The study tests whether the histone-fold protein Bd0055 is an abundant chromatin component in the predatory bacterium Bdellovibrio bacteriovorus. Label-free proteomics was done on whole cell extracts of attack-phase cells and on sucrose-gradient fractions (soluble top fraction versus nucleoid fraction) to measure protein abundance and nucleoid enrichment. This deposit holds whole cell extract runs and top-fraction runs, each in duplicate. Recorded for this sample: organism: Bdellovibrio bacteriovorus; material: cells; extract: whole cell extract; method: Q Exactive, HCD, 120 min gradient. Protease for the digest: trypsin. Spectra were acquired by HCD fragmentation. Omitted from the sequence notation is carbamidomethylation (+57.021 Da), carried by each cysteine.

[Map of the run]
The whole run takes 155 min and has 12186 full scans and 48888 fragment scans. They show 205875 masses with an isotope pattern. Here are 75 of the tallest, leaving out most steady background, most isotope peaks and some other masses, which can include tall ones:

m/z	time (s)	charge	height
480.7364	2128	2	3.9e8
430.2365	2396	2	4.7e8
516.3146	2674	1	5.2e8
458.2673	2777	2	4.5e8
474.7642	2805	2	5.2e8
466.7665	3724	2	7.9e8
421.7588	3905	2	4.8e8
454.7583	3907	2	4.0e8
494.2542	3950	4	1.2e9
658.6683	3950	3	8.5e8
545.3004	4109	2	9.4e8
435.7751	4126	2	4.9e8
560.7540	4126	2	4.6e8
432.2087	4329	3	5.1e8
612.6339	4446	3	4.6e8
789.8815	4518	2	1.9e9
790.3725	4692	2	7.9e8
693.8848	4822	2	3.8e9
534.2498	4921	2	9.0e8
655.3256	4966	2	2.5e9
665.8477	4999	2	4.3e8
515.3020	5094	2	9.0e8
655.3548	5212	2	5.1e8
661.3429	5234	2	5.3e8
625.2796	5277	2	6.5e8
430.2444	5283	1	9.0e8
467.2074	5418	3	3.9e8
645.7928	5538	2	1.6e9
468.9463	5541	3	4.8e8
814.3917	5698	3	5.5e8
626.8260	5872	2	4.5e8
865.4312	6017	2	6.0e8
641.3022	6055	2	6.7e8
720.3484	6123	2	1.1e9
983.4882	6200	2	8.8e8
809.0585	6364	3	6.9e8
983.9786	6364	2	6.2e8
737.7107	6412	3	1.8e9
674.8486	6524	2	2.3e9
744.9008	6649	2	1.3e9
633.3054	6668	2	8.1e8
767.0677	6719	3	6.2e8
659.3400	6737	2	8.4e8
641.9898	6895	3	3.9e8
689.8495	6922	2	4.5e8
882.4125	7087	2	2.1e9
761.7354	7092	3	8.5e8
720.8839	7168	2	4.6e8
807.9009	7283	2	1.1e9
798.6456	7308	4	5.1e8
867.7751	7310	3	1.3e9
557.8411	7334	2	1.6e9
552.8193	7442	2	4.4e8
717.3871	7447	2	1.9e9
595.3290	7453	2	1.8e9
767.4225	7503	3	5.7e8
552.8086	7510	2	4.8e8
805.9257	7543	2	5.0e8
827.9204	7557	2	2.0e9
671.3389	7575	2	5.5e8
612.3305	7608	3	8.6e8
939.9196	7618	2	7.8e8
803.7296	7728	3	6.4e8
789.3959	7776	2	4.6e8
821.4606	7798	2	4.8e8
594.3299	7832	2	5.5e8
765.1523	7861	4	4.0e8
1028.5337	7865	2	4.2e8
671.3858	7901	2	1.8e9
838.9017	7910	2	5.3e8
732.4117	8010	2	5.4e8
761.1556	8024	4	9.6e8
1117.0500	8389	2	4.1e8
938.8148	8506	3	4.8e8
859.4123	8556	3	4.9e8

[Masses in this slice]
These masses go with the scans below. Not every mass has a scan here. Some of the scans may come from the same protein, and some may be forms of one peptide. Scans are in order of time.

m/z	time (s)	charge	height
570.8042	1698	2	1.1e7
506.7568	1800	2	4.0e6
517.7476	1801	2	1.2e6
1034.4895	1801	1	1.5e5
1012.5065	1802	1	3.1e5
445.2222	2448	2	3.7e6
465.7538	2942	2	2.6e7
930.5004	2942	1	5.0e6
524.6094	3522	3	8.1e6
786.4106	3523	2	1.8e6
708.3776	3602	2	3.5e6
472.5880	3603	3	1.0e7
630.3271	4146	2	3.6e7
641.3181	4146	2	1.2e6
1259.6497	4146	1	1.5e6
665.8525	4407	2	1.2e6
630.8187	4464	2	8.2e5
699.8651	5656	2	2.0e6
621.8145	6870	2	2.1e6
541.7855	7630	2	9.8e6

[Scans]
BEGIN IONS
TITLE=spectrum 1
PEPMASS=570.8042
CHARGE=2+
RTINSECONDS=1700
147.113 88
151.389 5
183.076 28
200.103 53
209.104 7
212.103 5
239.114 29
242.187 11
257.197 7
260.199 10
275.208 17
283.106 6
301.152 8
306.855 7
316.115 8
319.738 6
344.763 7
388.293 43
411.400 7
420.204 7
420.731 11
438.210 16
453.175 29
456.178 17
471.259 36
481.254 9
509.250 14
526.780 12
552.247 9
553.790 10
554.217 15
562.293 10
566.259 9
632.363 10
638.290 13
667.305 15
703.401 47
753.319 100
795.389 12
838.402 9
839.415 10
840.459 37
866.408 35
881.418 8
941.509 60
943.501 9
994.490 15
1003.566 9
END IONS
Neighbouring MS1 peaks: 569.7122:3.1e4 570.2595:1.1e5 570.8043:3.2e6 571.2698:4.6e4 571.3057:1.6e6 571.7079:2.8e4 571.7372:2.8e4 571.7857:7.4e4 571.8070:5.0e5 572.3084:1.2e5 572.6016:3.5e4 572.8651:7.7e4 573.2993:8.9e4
Assignment: AQTHAEDLKK, 99%
From: ATP synthase subunit b (atpF, Q6MGM3)
Peak labels: 147.113 is y1, 275.208 is y2, 388.293 is y3, 632.363 is y5, 703.401 is y6, 840.459 is y7, 420.731 is y7(2+), 941.509 is y8, 471.259 is y8(2+), 200.103 is b2, 301.152 is b3, 438.210 is b4, 509.250 is b5, 638.290 is b6, 753.319 is b7, 866.408 is b8, 994.490 is b9, 257.197 is y2-18, 183.076 is b2-17, 420.204 is b4-18, 481.254 is a5, 838.402 is a8, 562.293 is precursor-17(2+), 209.104 is int. HA, 239.114 is int. TH, 242.187 is int. LK, 316.115 is int. AED, 453.175 is int. HAED

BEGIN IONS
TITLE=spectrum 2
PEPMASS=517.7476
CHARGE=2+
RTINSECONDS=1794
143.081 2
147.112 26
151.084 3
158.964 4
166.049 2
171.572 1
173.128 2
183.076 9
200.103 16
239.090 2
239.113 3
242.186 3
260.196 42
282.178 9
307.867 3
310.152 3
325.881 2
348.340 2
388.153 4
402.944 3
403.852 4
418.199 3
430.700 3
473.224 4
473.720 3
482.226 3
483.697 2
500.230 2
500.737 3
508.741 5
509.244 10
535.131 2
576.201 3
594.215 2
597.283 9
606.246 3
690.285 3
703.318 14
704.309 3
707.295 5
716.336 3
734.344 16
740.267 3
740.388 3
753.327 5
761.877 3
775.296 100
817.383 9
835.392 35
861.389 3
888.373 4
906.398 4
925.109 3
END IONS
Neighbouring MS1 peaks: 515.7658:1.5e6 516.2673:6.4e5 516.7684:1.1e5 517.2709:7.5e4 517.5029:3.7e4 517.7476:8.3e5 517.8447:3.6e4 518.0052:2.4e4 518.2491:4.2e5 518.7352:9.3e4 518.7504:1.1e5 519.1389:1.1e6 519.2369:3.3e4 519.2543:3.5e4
Relative to scan 1, the neutral mass is about 106.11 Da lighter. The peaks in common include that scan's b2, b5 and y1. Moved by the same mass, divided by the ion's charge: that scan's b9 to 888.373 (b8 here), y6 to 597.283 (y5 here), y7 to 734.344 (y6 here), y8 to 835.392 (y7 here), y8(2+) to 418.199 (y7(2+) here).
Assignment: AQTHAEDLK + a sodium ion in place of a proton (+21.982 Da) (site open), 90%
From: ATP synthase subunit b (atpF, Q6MGM3)
Peak labels: 147.112 is y1, 260.196 is y2, 597.283 is y5, 734.344 is y6, 835.392 is y7, 418.199 is y7(2+), 482.226 is y8(2+), 200.103 is b2, 509.244 is b5, 775.296 is b7, 388.153 is b7(2+), 888.373 is b8, 242.186 is y2-18, 716.336 is y6-18, 817.383 is y7-18, 473.224 is y8-18(2+), 473.720 is y8-17(2+), 183.076 is b2-17, 508.741 is precursor-18(2+), 239.113 is int. TH, 310.152 is int. THA

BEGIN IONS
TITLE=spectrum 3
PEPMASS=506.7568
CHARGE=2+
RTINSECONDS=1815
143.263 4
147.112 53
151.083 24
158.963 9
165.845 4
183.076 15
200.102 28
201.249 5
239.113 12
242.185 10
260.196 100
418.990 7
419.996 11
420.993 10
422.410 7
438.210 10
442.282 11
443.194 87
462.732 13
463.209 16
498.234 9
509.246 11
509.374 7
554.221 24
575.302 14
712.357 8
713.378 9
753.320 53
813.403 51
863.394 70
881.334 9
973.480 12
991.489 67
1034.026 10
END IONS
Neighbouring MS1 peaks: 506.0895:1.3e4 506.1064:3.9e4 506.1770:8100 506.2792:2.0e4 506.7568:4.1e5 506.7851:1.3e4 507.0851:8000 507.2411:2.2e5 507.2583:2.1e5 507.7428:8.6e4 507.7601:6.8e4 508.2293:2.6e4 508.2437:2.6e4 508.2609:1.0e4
Against scan 2, this peptide measures about 21.98 Da lighter. Recurring here: scan 2's b2, b5, y1 and y2. Shifted by that mass: that scan's b7 to 753.320, y5 to 575.302, y6 to 712.357, y7 to 813.403.
Assignment: AQTHAEDLK, 99%
From: ATP synthase subunit b (atpF, Q6MGM3)
Peak labels: 147.112 is y1, 260.196 is y2, 575.302 is y5, 712.357 is y6, 813.403 is y7, 200.102 is b2, 438.210 is b4, 509.246 is b5, 753.320 is b7, 242.185 is y2-18, 462.732 is y8-17(2+), 183.076 is b2-17, 498.234 is precursor-17(2+), 239.113 is int. TH

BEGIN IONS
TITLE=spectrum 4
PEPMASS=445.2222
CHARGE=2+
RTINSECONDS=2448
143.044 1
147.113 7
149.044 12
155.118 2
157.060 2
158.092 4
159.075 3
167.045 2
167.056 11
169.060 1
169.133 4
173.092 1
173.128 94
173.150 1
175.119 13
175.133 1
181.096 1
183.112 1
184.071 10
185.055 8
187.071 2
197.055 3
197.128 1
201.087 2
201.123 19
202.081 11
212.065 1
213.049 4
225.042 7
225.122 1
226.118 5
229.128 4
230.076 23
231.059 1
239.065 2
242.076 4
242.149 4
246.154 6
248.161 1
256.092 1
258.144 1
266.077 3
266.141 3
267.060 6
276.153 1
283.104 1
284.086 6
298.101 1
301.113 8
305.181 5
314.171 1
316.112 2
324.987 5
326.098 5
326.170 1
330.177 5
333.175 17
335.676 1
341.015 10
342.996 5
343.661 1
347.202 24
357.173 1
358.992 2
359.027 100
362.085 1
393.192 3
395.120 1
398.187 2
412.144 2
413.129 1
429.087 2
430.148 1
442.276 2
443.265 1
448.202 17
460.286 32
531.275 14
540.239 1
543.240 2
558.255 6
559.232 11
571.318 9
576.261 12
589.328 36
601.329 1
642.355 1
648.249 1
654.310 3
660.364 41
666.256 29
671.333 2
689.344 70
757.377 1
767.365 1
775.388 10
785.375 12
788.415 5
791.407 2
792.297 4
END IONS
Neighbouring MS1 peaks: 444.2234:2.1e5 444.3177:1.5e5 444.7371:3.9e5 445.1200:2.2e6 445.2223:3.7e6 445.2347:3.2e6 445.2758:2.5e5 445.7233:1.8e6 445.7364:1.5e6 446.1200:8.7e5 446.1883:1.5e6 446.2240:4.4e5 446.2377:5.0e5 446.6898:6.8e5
Assignment: NDAELTAR, 99%
From: ATP synthase subunit b (atpF, Q6MGM3)
Peak labels: 175.119 is y1, 246.154 is y2, 347.202 is y3, 460.286 is y4, 589.328 is y5, 660.364 is y6, 775.388 is y7, 230.076 is b2, 301.113 is b3, 543.240 is b5, 158.092 is y1-17, 229.128 is y2-17, 330.177 is y3-17, 442.276 is y4-18, 571.318 is y5-18, 642.355 is y6-18, 757.377 is y7-18, 212.065 is b2-18, 213.049 is b2-17, 283.104 is b3-18, 284.086 is b3-17, 412.144 is b4-18, 413.129 is b4-17, 202.081 is a2, 298.101 is int. DAE-18, 314.171 is int. AEL, 316.112 is int. DAE

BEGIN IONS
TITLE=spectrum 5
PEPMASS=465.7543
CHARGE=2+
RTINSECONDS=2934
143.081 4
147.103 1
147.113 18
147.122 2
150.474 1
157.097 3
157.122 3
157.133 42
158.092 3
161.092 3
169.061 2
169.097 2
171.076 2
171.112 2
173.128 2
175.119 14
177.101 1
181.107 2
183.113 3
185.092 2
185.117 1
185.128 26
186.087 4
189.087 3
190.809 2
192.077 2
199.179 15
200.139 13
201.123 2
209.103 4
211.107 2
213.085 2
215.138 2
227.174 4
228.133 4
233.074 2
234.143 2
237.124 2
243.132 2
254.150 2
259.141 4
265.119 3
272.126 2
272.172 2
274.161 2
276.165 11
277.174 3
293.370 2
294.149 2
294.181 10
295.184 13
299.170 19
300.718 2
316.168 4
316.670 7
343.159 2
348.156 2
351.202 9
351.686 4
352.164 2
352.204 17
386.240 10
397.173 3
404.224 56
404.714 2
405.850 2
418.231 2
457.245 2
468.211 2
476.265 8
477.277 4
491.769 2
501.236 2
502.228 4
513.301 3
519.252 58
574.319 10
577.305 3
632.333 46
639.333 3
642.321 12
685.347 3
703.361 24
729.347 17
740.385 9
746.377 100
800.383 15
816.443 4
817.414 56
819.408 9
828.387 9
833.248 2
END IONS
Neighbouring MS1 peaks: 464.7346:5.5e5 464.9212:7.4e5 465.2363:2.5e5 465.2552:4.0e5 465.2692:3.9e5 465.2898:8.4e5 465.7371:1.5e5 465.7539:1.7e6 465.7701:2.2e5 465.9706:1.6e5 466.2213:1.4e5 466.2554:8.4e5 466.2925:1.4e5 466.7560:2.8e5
Assignment: LANLDQTR, 99%
From: ATP synthase subunit b (atpF, Q6MGM3)
Peak labels: 175.119 is y1, 276.165 is y2, 404.224 is y3, 519.252 is y4, 632.333 is y5, 316.670 is y5(2+), 746.377 is y6, 817.414 is y7, 185.128 is b2, 299.170 is b3, 158.092 is y1-17, 259.141 is y2-17, 501.236 is y4-18, 502.228 is y4-17, 729.347 is y6-17, 800.383 is y7-17, 157.133 is a2, 457.245 is precursor-17(2+), 186.087 is int. AN, 200.139 is int. NL-28, 228.133 is int. NL, 343.159 is int. NLD

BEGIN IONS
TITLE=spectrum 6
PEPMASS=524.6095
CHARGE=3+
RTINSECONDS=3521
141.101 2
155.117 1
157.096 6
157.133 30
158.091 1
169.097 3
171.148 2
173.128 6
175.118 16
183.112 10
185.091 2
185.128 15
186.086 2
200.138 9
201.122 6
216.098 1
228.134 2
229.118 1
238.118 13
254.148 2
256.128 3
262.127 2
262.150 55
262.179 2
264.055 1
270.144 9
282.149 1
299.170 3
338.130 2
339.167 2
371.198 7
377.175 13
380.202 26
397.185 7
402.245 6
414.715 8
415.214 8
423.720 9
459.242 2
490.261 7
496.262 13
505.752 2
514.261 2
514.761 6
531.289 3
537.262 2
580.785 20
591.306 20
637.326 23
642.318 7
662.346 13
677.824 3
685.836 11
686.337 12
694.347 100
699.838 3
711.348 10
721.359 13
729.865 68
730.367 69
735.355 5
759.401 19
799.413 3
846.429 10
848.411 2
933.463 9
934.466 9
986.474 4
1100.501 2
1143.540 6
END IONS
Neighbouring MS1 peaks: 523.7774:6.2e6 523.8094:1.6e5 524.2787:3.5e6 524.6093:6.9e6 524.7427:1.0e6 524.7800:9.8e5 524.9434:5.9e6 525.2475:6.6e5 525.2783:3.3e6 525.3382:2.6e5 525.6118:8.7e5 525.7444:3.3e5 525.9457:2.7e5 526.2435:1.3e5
Relative to scan 5, this peptide measures about 641.31 Da heavier. The peaks in common include that scan's b2, b3 and y1. Moved by the same mass, divided by the ion's charge: scan 5's y5(2+) to 637.326 (y10(2+) here).
Assignment: LANLDQTREENLR, 99%
From: ATP synthase subunit b (atpF, Q6MGM3)
Peak labels: 175.118 is y1, 402.245 is y3, 531.289 is y4, 459.242 is y7(2+), 580.785 is y9(2+), 637.326 is y10(2+), 694.347 is y11(2+), 729.865 is y12(2+), 185.128 is b2, 299.170 is b3, 158.091 is y1-17, 514.261 is y4-17, 642.318 is y5-18, 514.761 is y8-17(2+), 1143.540 is y9-17, 685.836 is y11-17(2+), 721.359 is y12-17(2+), 157.133 is a2, 186.086 is int. AN, 200.138 is int. NL-28, 201.122 is int. LD-28, 228.134 is int. NL, 229.118 is int. LD, 686.337 is y11-17(2+) M+1, 730.367 is y12(2+) M+1

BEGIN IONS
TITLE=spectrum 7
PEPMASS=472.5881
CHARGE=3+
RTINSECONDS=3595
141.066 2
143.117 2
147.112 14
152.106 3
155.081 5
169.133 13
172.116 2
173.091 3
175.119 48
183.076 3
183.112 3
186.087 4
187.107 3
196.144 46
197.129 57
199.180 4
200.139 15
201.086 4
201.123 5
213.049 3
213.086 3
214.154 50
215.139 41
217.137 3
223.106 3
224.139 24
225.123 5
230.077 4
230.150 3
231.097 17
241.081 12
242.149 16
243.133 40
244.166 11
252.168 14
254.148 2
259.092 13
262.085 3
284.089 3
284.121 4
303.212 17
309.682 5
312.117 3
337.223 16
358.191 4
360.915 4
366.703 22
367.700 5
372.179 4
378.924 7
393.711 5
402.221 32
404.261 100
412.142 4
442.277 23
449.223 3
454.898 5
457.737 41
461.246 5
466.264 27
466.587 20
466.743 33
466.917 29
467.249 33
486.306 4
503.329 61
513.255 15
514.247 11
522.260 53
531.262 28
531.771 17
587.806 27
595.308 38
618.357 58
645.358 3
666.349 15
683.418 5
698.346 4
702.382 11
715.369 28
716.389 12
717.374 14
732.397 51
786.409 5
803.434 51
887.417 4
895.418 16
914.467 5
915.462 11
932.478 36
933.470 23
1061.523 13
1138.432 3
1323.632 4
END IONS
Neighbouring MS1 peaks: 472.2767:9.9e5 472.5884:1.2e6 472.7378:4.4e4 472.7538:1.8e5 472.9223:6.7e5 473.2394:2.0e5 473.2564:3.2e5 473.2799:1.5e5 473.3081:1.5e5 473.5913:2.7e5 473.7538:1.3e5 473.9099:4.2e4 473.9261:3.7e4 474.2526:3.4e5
Assignment: QILEEANDVTKR, 99%
From: ATP synthase subunit b (atpF, Q6MGM3)
Peak labels: 175.119 is y1, 303.212 is y2, 404.261 is y3, 503.329 is y4, 252.168 is y4(2+), 618.357 is y5, 309.682 is y5(2+), 732.397 is y6, 366.703 is y6(2+), 803.434 is y7, 402.221 is y7(2+), 932.478 is y8, 466.743 is y8(2+), 1061.523 is y9, 531.262 is y9(2+), 587.806 is y10(2+), 242.149 is b2, 486.306 is y4-17, 715.369 is y6-17, 358.191 is y6-17(2+), 786.409 is y7-17, 393.711 is y7-17(2+), 914.467 is y8-18, 457.737 is y8-18(2+), 522.260 is y9-18(2+), 224.139 is b2-18, 225.123 is b2-17, 337.223 is b3-18, 466.264 is b4-18, 467.249 is b4-17, 595.308 is b5-18, 666.349 is b6-18, 895.418 is b8-18, 214.154 is a2, 466.587 is precursor-18(3+), 173.091 is int. EA-28, 183.076 is int. EA-18, 183.112 is int. VT-18, 186.087 is int. AN, 201.086 is int. EA, 201.123 is int. VT, 215.139 is int. LE-28, 230.077 is int. ND, 230.150 is int. TK, 231.097 is int. EE-28, 241.081 is int. EE-18, 243.133 is int. LE, 259.092 is int. EE, 466.917 is precursor-18(3+) M+1

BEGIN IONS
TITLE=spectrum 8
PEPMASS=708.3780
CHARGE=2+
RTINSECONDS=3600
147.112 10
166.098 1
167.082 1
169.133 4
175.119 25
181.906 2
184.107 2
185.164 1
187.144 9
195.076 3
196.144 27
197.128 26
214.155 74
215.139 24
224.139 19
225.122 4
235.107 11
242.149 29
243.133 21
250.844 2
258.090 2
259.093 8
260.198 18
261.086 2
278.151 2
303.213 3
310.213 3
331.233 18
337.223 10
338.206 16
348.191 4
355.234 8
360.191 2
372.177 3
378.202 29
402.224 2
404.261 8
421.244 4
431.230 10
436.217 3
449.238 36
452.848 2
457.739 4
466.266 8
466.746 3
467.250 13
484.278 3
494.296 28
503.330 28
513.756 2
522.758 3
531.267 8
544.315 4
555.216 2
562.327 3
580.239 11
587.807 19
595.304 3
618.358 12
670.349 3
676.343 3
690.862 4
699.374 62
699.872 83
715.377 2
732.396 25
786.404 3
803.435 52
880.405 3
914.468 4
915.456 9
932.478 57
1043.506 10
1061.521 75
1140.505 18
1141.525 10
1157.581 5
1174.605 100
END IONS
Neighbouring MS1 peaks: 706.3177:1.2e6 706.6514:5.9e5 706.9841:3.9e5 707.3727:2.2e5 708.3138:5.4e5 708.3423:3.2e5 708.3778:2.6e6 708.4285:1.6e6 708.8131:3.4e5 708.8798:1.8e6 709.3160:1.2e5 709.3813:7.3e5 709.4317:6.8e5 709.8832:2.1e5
The same neutral mass as scan 7, in a different charge state and at about the same time. Recurring here: scan 7's y6, y7, y7(2+), y8, y8(2+), y9, y9(2+) and y10(2+).
Assignment: QILEEANDVTKR, 99%
From: ATP synthase subunit b (atpF, Q6MGM3)
Peak labels: 175.119 is y1, 303.213 is y2, 404.261 is y3, 503.330 is y4, 618.358 is y5, 732.396 is y6, 803.435 is y7, 402.224 is y7(2+), 932.478 is y8, 466.746 is y8(2+), 1061.521 is y9, 531.267 is y9(2+), 1174.605 is y10, 587.807 is y10(2+), 242.149 is b2, 355.234 is b3, 484.278 is b4, 715.377 is y6-17, 786.404 is y7-17, 914.468 is y8-18, 915.456 is y8-17, 457.739 is y8-18(2+), 1043.506 is y9-18, 1157.581 is y10-17, 224.139 is b2-18, 225.122 is b2-17, 337.223 is b3-18, 338.206 is b3-17, 466.266 is b4-18, 467.250 is b4-17, 595.304 is b5-18, 214.155 is a2, 699.374 is precursor-18(2+), 215.139 is int. LE-28, 243.133 is int. LE, 259.093 is int. EE, 372.177 is int. LEE, 699.872 is precursor-18(2+) M+1

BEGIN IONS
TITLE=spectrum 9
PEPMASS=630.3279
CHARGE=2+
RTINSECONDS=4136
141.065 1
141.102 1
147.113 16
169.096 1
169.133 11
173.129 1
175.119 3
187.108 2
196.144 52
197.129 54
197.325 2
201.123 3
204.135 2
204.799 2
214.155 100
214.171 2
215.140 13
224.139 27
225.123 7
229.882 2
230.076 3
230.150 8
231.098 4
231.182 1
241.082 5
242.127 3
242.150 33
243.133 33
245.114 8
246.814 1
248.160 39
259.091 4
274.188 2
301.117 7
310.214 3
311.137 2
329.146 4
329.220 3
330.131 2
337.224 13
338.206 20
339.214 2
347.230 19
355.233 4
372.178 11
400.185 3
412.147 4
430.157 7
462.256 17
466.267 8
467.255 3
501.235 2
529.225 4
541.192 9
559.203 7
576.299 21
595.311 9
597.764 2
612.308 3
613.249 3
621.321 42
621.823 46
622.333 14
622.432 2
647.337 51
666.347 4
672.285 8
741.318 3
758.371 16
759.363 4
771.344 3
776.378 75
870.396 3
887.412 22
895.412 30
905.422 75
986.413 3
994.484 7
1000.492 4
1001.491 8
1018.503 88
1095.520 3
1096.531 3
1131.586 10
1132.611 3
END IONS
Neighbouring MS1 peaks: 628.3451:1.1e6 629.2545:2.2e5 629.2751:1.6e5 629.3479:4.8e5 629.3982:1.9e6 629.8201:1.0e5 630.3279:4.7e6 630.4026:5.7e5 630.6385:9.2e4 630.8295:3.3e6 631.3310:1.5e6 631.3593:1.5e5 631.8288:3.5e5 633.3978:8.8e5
Against scan 8, the neutral mass is about 156.10 Da lighter. The peaks in common include that scan's b2 and b3. Shifted by that mass: that scan's y2 to 147.113 (y1 here), y3 to 248.160 (y2 here), y4 to 347.230 (y3 here), y5 to 462.256 (y4 here), y6 to 576.299 (y5 here).
Assignment: QILEEANDVTK, 99%
From: ATP synthase subunit b (atpF, Q6MGM3)
Peak labels: 147.113 is y1, 248.160 is y2, 347.230 is y3, 462.256 is y4, 576.299 is y5, 647.337 is y6, 776.378 is y7, 905.422 is y8, 1018.503 is y9, 1131.586 is y10, 242.150 is b2, 355.233 is b3, 230.150 is y2-18, 329.220 is y3-18, 758.371 is y7-18, 887.412 is y8-18, 1000.492 is y9-18, 224.139 is b2-18, 225.123 is b2-17, 337.224 is b3-18, 338.206 is b3-17, 466.267 is b4-18, 595.311 is b5-18, 666.347 is b6-18, 895.412 is b8-18, 994.484 is b9-18, 214.155 is a2, 621.321 is precursor-18(2+), 173.129 is int. VT-28, 201.123 is int. VT, 215.140 is int. LE-28, 230.076 is int. ND, 231.098 is int. EE-28, 241.082 is int. EE-18, 243.133 is int. LE, 259.091 is int. EE, 329.146 is int. NDV, 330.131 is int. EEA, 372.178 is int. LEE, 400.185 is int. ANDV, 430.157 is int. EAND, 621.823 is precursor-18(2+) M+1

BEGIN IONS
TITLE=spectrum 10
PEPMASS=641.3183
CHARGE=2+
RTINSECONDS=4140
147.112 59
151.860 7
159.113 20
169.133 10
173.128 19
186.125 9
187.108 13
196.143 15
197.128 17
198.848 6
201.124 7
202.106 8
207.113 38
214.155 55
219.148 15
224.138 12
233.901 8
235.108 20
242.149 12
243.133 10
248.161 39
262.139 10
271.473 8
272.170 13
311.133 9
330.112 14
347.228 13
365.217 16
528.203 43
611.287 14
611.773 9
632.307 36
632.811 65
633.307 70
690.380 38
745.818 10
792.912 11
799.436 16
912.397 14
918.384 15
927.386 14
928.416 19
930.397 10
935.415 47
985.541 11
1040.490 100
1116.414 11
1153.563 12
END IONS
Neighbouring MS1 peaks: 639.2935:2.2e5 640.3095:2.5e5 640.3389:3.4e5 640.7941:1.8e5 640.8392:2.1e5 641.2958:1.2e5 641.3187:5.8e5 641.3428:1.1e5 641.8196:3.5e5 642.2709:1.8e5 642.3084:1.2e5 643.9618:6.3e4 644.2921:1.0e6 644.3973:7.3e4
Against scan 9, the neutral mass is about 21.98 Da heavier. Shared peaks include that scan's b2, y1, y2 and y3. Moved by the same mass: scan 9's y8 to 927.386, y9 to 1040.490, y10 to 1153.563.
Assignment: QILEEANDVTK with a sodium ion in place of a proton (+21.982 Da) (unlocalised), 90%
From: ATP synthase subunit b (atpF, Q6MGM3)
Peak labels: 147.112 is y1, 248.161 is y2, 347.228 is y3, 927.386 is y8, 1040.490 is y9, 1153.563 is y10, 242.149 is b2, 935.415 is b8, 224.138 is b2-18, 918.384 is b8-17, 214.155 is a2, 632.307 is precursor-18(2+), 632.811 is precursor-17(2+), 173.128 is int. VT-28, 201.124 is int. VT, 633.307 is precursor-17(2+) M+1

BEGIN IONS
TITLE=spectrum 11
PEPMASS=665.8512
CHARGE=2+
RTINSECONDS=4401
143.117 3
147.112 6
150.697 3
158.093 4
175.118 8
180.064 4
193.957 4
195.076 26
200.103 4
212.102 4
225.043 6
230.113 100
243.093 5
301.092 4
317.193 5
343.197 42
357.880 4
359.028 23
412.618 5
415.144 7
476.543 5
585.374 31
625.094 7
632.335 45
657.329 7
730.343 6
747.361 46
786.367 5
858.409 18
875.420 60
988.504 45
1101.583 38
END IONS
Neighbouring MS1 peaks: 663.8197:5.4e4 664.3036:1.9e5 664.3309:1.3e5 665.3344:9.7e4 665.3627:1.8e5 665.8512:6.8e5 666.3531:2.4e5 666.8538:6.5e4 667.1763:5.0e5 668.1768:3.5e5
Assignment: TQLLQDSVEAAR, 99%
From: ATP synthase subunit b (atpF, Q6MGM3)
Peak labels: 175.118 is y1, 317.193 is y3, 632.335 is y6, 747.361 is y7, 875.420 is y8, 988.504 is y9, 1101.583 is y10, 230.113 is b2, 343.197 is b3, 158.093 is y1-17, 212.102 is b2-18

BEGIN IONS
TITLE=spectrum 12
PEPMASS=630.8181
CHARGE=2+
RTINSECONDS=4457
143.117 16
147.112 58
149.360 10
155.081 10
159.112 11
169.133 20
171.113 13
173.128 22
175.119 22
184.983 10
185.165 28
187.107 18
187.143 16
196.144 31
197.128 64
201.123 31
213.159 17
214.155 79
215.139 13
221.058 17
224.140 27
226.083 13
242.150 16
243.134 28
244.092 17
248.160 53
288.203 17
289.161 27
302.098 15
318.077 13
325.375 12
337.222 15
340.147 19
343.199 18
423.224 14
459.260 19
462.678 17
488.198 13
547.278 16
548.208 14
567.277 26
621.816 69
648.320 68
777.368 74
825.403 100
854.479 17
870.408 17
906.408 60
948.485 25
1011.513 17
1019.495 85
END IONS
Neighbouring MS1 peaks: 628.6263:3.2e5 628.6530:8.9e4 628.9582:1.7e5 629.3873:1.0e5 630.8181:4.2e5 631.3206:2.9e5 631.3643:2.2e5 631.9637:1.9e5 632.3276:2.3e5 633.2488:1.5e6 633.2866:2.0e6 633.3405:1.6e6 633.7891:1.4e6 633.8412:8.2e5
Compared with scan 9, the neutral mass is about 0.98 Da heavier. Shared peaks include that scan's b2, y1 and y2. Moved by the same mass: that scan's y6 to 648.320, y7 to 777.368, y8 to 906.408, y9 to 1019.495.
Assignment: QILEEAN[Deamidated]DVTK, 90%
From: ATP synthase subunit b (atpF, Q6MGM3)
Peak labels: 147.112 is y1, 248.160 is y2, 648.320 is y6, 777.368 is y7, 906.408 is y8, 1019.495 is y9, 242.150 is b2, 224.140 is b2-18, 337.222 is b3-18, 214.155 is a2, 621.816 is precursor-18(2+), 173.128 is int. VT-28, 201.123 is int. VT, 215.139 is int. LE-28, 243.134 is int. LE, 302.098 is int. AN[Deamidated]D

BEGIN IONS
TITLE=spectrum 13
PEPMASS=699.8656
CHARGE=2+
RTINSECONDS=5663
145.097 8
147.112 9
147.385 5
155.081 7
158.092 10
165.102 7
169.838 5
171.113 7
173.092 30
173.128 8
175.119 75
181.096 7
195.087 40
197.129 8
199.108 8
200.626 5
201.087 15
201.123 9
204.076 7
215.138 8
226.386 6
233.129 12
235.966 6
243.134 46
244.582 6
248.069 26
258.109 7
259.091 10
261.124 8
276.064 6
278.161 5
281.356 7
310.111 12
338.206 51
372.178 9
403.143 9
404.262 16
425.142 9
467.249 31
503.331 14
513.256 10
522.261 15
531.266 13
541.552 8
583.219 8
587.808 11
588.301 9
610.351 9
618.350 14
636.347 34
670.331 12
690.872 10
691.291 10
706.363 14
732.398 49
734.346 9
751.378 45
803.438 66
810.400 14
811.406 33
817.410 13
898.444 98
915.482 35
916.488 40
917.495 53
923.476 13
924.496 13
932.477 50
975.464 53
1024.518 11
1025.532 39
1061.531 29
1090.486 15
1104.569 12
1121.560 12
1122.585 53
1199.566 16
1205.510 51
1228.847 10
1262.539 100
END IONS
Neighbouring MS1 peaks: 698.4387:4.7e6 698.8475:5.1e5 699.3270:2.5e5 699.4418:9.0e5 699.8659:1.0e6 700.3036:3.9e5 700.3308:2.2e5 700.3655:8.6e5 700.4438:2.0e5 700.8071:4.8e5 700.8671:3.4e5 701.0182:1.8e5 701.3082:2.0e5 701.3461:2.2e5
Relative to scan 8, the neutral mass is about 17.02 Da lighter. The peaks in common include scan 8's y4, y5, y6, y7, y8, y9, y9(2+) and y10(2+). Shifted by that mass: that scan's b3 to 338.206, b4 to 467.249.
Assignment: [Gln->pyro-Glu]-QILEEANDVTKR, 99%
From: ATP synthase subunit b (atpF, Q6MGM3)
Peak labels: 175.119 is y1, 404.262 is y3, 503.331 is y4, 618.350 is y5, 732.398 is y6, 803.438 is y7, 932.477 is y8, 1061.531 is y9, 531.266 is y9(2+), 587.808 is y10(2+), 338.206 is b3, 467.249 is b4, 158.092 is y1-17, 522.261 is y9-18(2+), 197.129 is a2, 372.178 is int. LEE
Likely also present: HGDDSAFGAYFGR (2+), giving 195.087 is b2, 425.142 is b4, 670.331 is y6, 975.464 is y9, 1262.539 is y12

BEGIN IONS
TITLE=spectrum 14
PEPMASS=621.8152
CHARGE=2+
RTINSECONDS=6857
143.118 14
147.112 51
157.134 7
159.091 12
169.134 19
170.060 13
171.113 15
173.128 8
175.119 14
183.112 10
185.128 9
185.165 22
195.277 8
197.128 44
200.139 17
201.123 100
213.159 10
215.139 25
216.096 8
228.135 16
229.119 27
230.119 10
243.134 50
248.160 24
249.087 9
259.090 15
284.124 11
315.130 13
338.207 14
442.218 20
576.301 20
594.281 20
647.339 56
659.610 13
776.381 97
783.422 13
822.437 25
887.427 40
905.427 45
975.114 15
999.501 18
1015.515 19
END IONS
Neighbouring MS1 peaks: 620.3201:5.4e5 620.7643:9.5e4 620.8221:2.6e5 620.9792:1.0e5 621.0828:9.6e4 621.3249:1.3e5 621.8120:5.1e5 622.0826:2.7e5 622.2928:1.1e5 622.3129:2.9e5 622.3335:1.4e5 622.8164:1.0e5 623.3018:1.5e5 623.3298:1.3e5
Relative to scan 9, the neutral mass is about 17.03 Da lighter. The peaks in common include scan 9's y1, y2, y5, y6, y7 and y8. Shifted by that mass: that scan's b3 to 338.207.
Assignment: [Gln->pyro-Glu]-QILEEANDVTK, 99%
From: ATP synthase subunit b (atpF, Q6MGM3)
Peak labels: 147.112 is y1, 248.160 is y2, 576.301 is y5, 647.339 is y6, 776.381 is y7, 905.427 is y8, 338.207 is b3, 887.427 is y8-18, 197.128 is a2, 315.130 is int. EAN

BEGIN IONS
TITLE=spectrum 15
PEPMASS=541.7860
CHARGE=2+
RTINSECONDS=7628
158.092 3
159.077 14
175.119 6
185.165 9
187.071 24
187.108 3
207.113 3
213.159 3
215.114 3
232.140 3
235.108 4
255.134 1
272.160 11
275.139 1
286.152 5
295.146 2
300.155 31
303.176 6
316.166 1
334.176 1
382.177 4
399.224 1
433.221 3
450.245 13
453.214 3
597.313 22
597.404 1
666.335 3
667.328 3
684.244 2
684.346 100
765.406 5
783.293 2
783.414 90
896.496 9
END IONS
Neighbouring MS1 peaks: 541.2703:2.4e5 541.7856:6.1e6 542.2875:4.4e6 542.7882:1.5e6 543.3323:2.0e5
Assignment: DAIVSFFAGR, 99%
From: ATP synthase subunit b (atpF, Q6MGM3)
Peak labels: 175.119 is y1, 232.140 is y2, 303.176 is y3, 450.245 is y4, 597.313 is y5, 684.346 is y6, 783.414 is y7, 896.496 is y8, 187.071 is b2, 300.155 is b3, 399.224 is b4, 158.092 is y1-17, 215.114 is y2-17, 286.152 is y3-17, 433.221 is y4-17, 666.335 is y6-18, 765.406 is y7-18, 159.077 is a2, 272.160 is a3, 185.165 is int. IV-28, 187.108 is int. VS, 207.113 is int. SF-28, 213.159 is int. IV, 235.108 is int. SF, 295.146 is int. FF, 316.166 is int. VSF-18, 334.176 is int. VSF, 382.177 is int. SFF, 453.214 is int. SFFA

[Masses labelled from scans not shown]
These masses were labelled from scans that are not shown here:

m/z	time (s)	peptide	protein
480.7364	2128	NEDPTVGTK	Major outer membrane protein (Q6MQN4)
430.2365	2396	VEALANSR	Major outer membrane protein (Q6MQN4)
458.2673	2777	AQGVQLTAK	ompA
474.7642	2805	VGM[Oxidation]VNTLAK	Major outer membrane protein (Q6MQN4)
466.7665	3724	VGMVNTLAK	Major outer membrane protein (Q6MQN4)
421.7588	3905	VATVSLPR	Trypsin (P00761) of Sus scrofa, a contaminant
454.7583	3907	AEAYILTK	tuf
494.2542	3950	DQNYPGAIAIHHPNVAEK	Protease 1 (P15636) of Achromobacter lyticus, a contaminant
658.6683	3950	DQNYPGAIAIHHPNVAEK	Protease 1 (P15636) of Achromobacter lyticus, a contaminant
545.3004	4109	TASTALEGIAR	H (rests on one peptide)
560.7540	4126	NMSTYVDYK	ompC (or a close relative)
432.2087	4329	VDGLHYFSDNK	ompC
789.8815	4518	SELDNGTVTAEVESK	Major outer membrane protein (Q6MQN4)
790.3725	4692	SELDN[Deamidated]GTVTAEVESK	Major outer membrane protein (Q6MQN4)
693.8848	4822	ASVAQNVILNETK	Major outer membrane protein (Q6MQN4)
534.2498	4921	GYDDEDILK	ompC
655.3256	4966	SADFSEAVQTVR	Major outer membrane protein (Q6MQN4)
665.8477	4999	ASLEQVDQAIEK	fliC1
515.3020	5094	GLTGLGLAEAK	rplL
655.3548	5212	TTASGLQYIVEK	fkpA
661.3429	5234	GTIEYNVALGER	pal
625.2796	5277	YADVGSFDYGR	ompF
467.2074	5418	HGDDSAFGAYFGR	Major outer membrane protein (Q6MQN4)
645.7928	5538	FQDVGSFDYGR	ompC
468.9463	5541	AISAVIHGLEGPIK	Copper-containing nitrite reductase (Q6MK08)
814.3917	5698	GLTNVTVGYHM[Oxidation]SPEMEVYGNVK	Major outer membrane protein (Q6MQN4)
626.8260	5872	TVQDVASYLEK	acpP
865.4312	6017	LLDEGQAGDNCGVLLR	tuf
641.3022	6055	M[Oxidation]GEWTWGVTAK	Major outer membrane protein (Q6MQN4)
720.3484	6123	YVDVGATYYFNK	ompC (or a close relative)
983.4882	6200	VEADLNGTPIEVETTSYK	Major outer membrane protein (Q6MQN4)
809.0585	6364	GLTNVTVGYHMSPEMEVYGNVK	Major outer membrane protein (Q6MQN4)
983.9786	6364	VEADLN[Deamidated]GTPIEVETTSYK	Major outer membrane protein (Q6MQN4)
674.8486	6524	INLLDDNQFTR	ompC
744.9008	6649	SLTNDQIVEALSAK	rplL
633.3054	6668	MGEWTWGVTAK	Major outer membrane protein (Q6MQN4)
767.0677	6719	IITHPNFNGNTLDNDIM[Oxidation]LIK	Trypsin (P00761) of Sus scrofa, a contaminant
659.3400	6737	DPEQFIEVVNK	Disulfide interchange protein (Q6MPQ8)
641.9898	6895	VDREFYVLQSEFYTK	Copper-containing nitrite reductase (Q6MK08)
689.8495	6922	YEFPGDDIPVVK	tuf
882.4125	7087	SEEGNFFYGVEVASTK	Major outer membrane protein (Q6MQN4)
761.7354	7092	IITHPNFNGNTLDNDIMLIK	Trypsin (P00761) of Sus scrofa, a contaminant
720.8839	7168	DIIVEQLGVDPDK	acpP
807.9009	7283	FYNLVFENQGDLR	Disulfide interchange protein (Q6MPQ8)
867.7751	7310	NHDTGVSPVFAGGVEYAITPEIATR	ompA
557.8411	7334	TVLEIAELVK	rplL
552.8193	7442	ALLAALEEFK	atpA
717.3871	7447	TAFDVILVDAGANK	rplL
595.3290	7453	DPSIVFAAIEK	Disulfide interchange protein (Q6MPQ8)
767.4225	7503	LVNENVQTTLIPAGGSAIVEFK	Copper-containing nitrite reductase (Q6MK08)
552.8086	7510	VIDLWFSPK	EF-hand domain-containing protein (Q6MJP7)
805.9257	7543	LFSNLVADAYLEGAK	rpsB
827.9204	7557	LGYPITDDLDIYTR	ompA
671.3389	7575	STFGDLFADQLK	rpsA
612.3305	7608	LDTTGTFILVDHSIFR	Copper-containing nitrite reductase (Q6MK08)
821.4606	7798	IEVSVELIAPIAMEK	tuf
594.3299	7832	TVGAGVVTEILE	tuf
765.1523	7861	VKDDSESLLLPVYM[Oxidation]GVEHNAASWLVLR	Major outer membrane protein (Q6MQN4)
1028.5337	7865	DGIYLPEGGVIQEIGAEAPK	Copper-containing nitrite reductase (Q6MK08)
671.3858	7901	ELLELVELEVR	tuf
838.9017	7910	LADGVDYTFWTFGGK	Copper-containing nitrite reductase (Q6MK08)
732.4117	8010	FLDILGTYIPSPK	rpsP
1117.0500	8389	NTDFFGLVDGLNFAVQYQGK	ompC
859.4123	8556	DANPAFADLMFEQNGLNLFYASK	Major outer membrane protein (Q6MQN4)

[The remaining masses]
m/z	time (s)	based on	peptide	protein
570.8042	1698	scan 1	AQTHAEDLKK	atpF
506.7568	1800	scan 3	AQTHAEDLK	atpF
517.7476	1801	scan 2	AQTHAEDLK with a sodium ion in place of a proton (+21.982 Da) (unlocalised)	atpF
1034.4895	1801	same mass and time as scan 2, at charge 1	AQTHAEDLK, carrying a sodium ion in place of a proton (+21.982 Da) at an undetermined site	atpF
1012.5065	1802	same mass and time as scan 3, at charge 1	AQTHAEDLK	atpF
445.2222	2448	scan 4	NDAELTAR	atpF
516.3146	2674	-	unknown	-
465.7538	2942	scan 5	LANLDQTR	atpF
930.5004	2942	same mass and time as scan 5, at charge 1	LANLDQTR	atpF
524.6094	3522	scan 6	LANLDQTREENLR	atpF
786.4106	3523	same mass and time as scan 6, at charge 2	LANLDQTREENLR	atpF
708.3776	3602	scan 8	QILEEANDVTKR	atpF
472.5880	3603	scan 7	QILEEANDVTKR	atpF
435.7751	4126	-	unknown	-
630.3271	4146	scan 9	QILEEANDVTK	atpF
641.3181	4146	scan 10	QILEEANDVTK with a sodium ion in place of a proton (+21.982 Da); the site is not settled	atpF
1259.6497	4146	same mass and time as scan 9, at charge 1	QILEEANDVTK	atpF
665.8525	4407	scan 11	TQLLQDSVEAAR	atpF
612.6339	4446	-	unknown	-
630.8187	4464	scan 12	QILEEAN[Deamidated]DVTK	atpF
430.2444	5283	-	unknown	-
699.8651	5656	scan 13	[Gln->pyro-Glu]-QILEEANDVTKR	atpF
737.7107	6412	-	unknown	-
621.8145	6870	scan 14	[Gln->pyro-Glu]-QILEEANDVTK	atpF
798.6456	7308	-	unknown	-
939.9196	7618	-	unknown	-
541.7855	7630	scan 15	DAIVSFFAGR	atpF
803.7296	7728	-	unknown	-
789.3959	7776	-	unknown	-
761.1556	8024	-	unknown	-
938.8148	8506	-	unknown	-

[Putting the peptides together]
- Scans 1, 2, 3, 4, 5, 6, 7, 8, 9, 10, 11, 12, 13, 14 and 15: 9 peptides of ATP synthase subunit b (atpF, Q6MGM3). These scans cover residues 55-64, 93-105, 107-128, 131-138 and 150-161 of its 186 residues.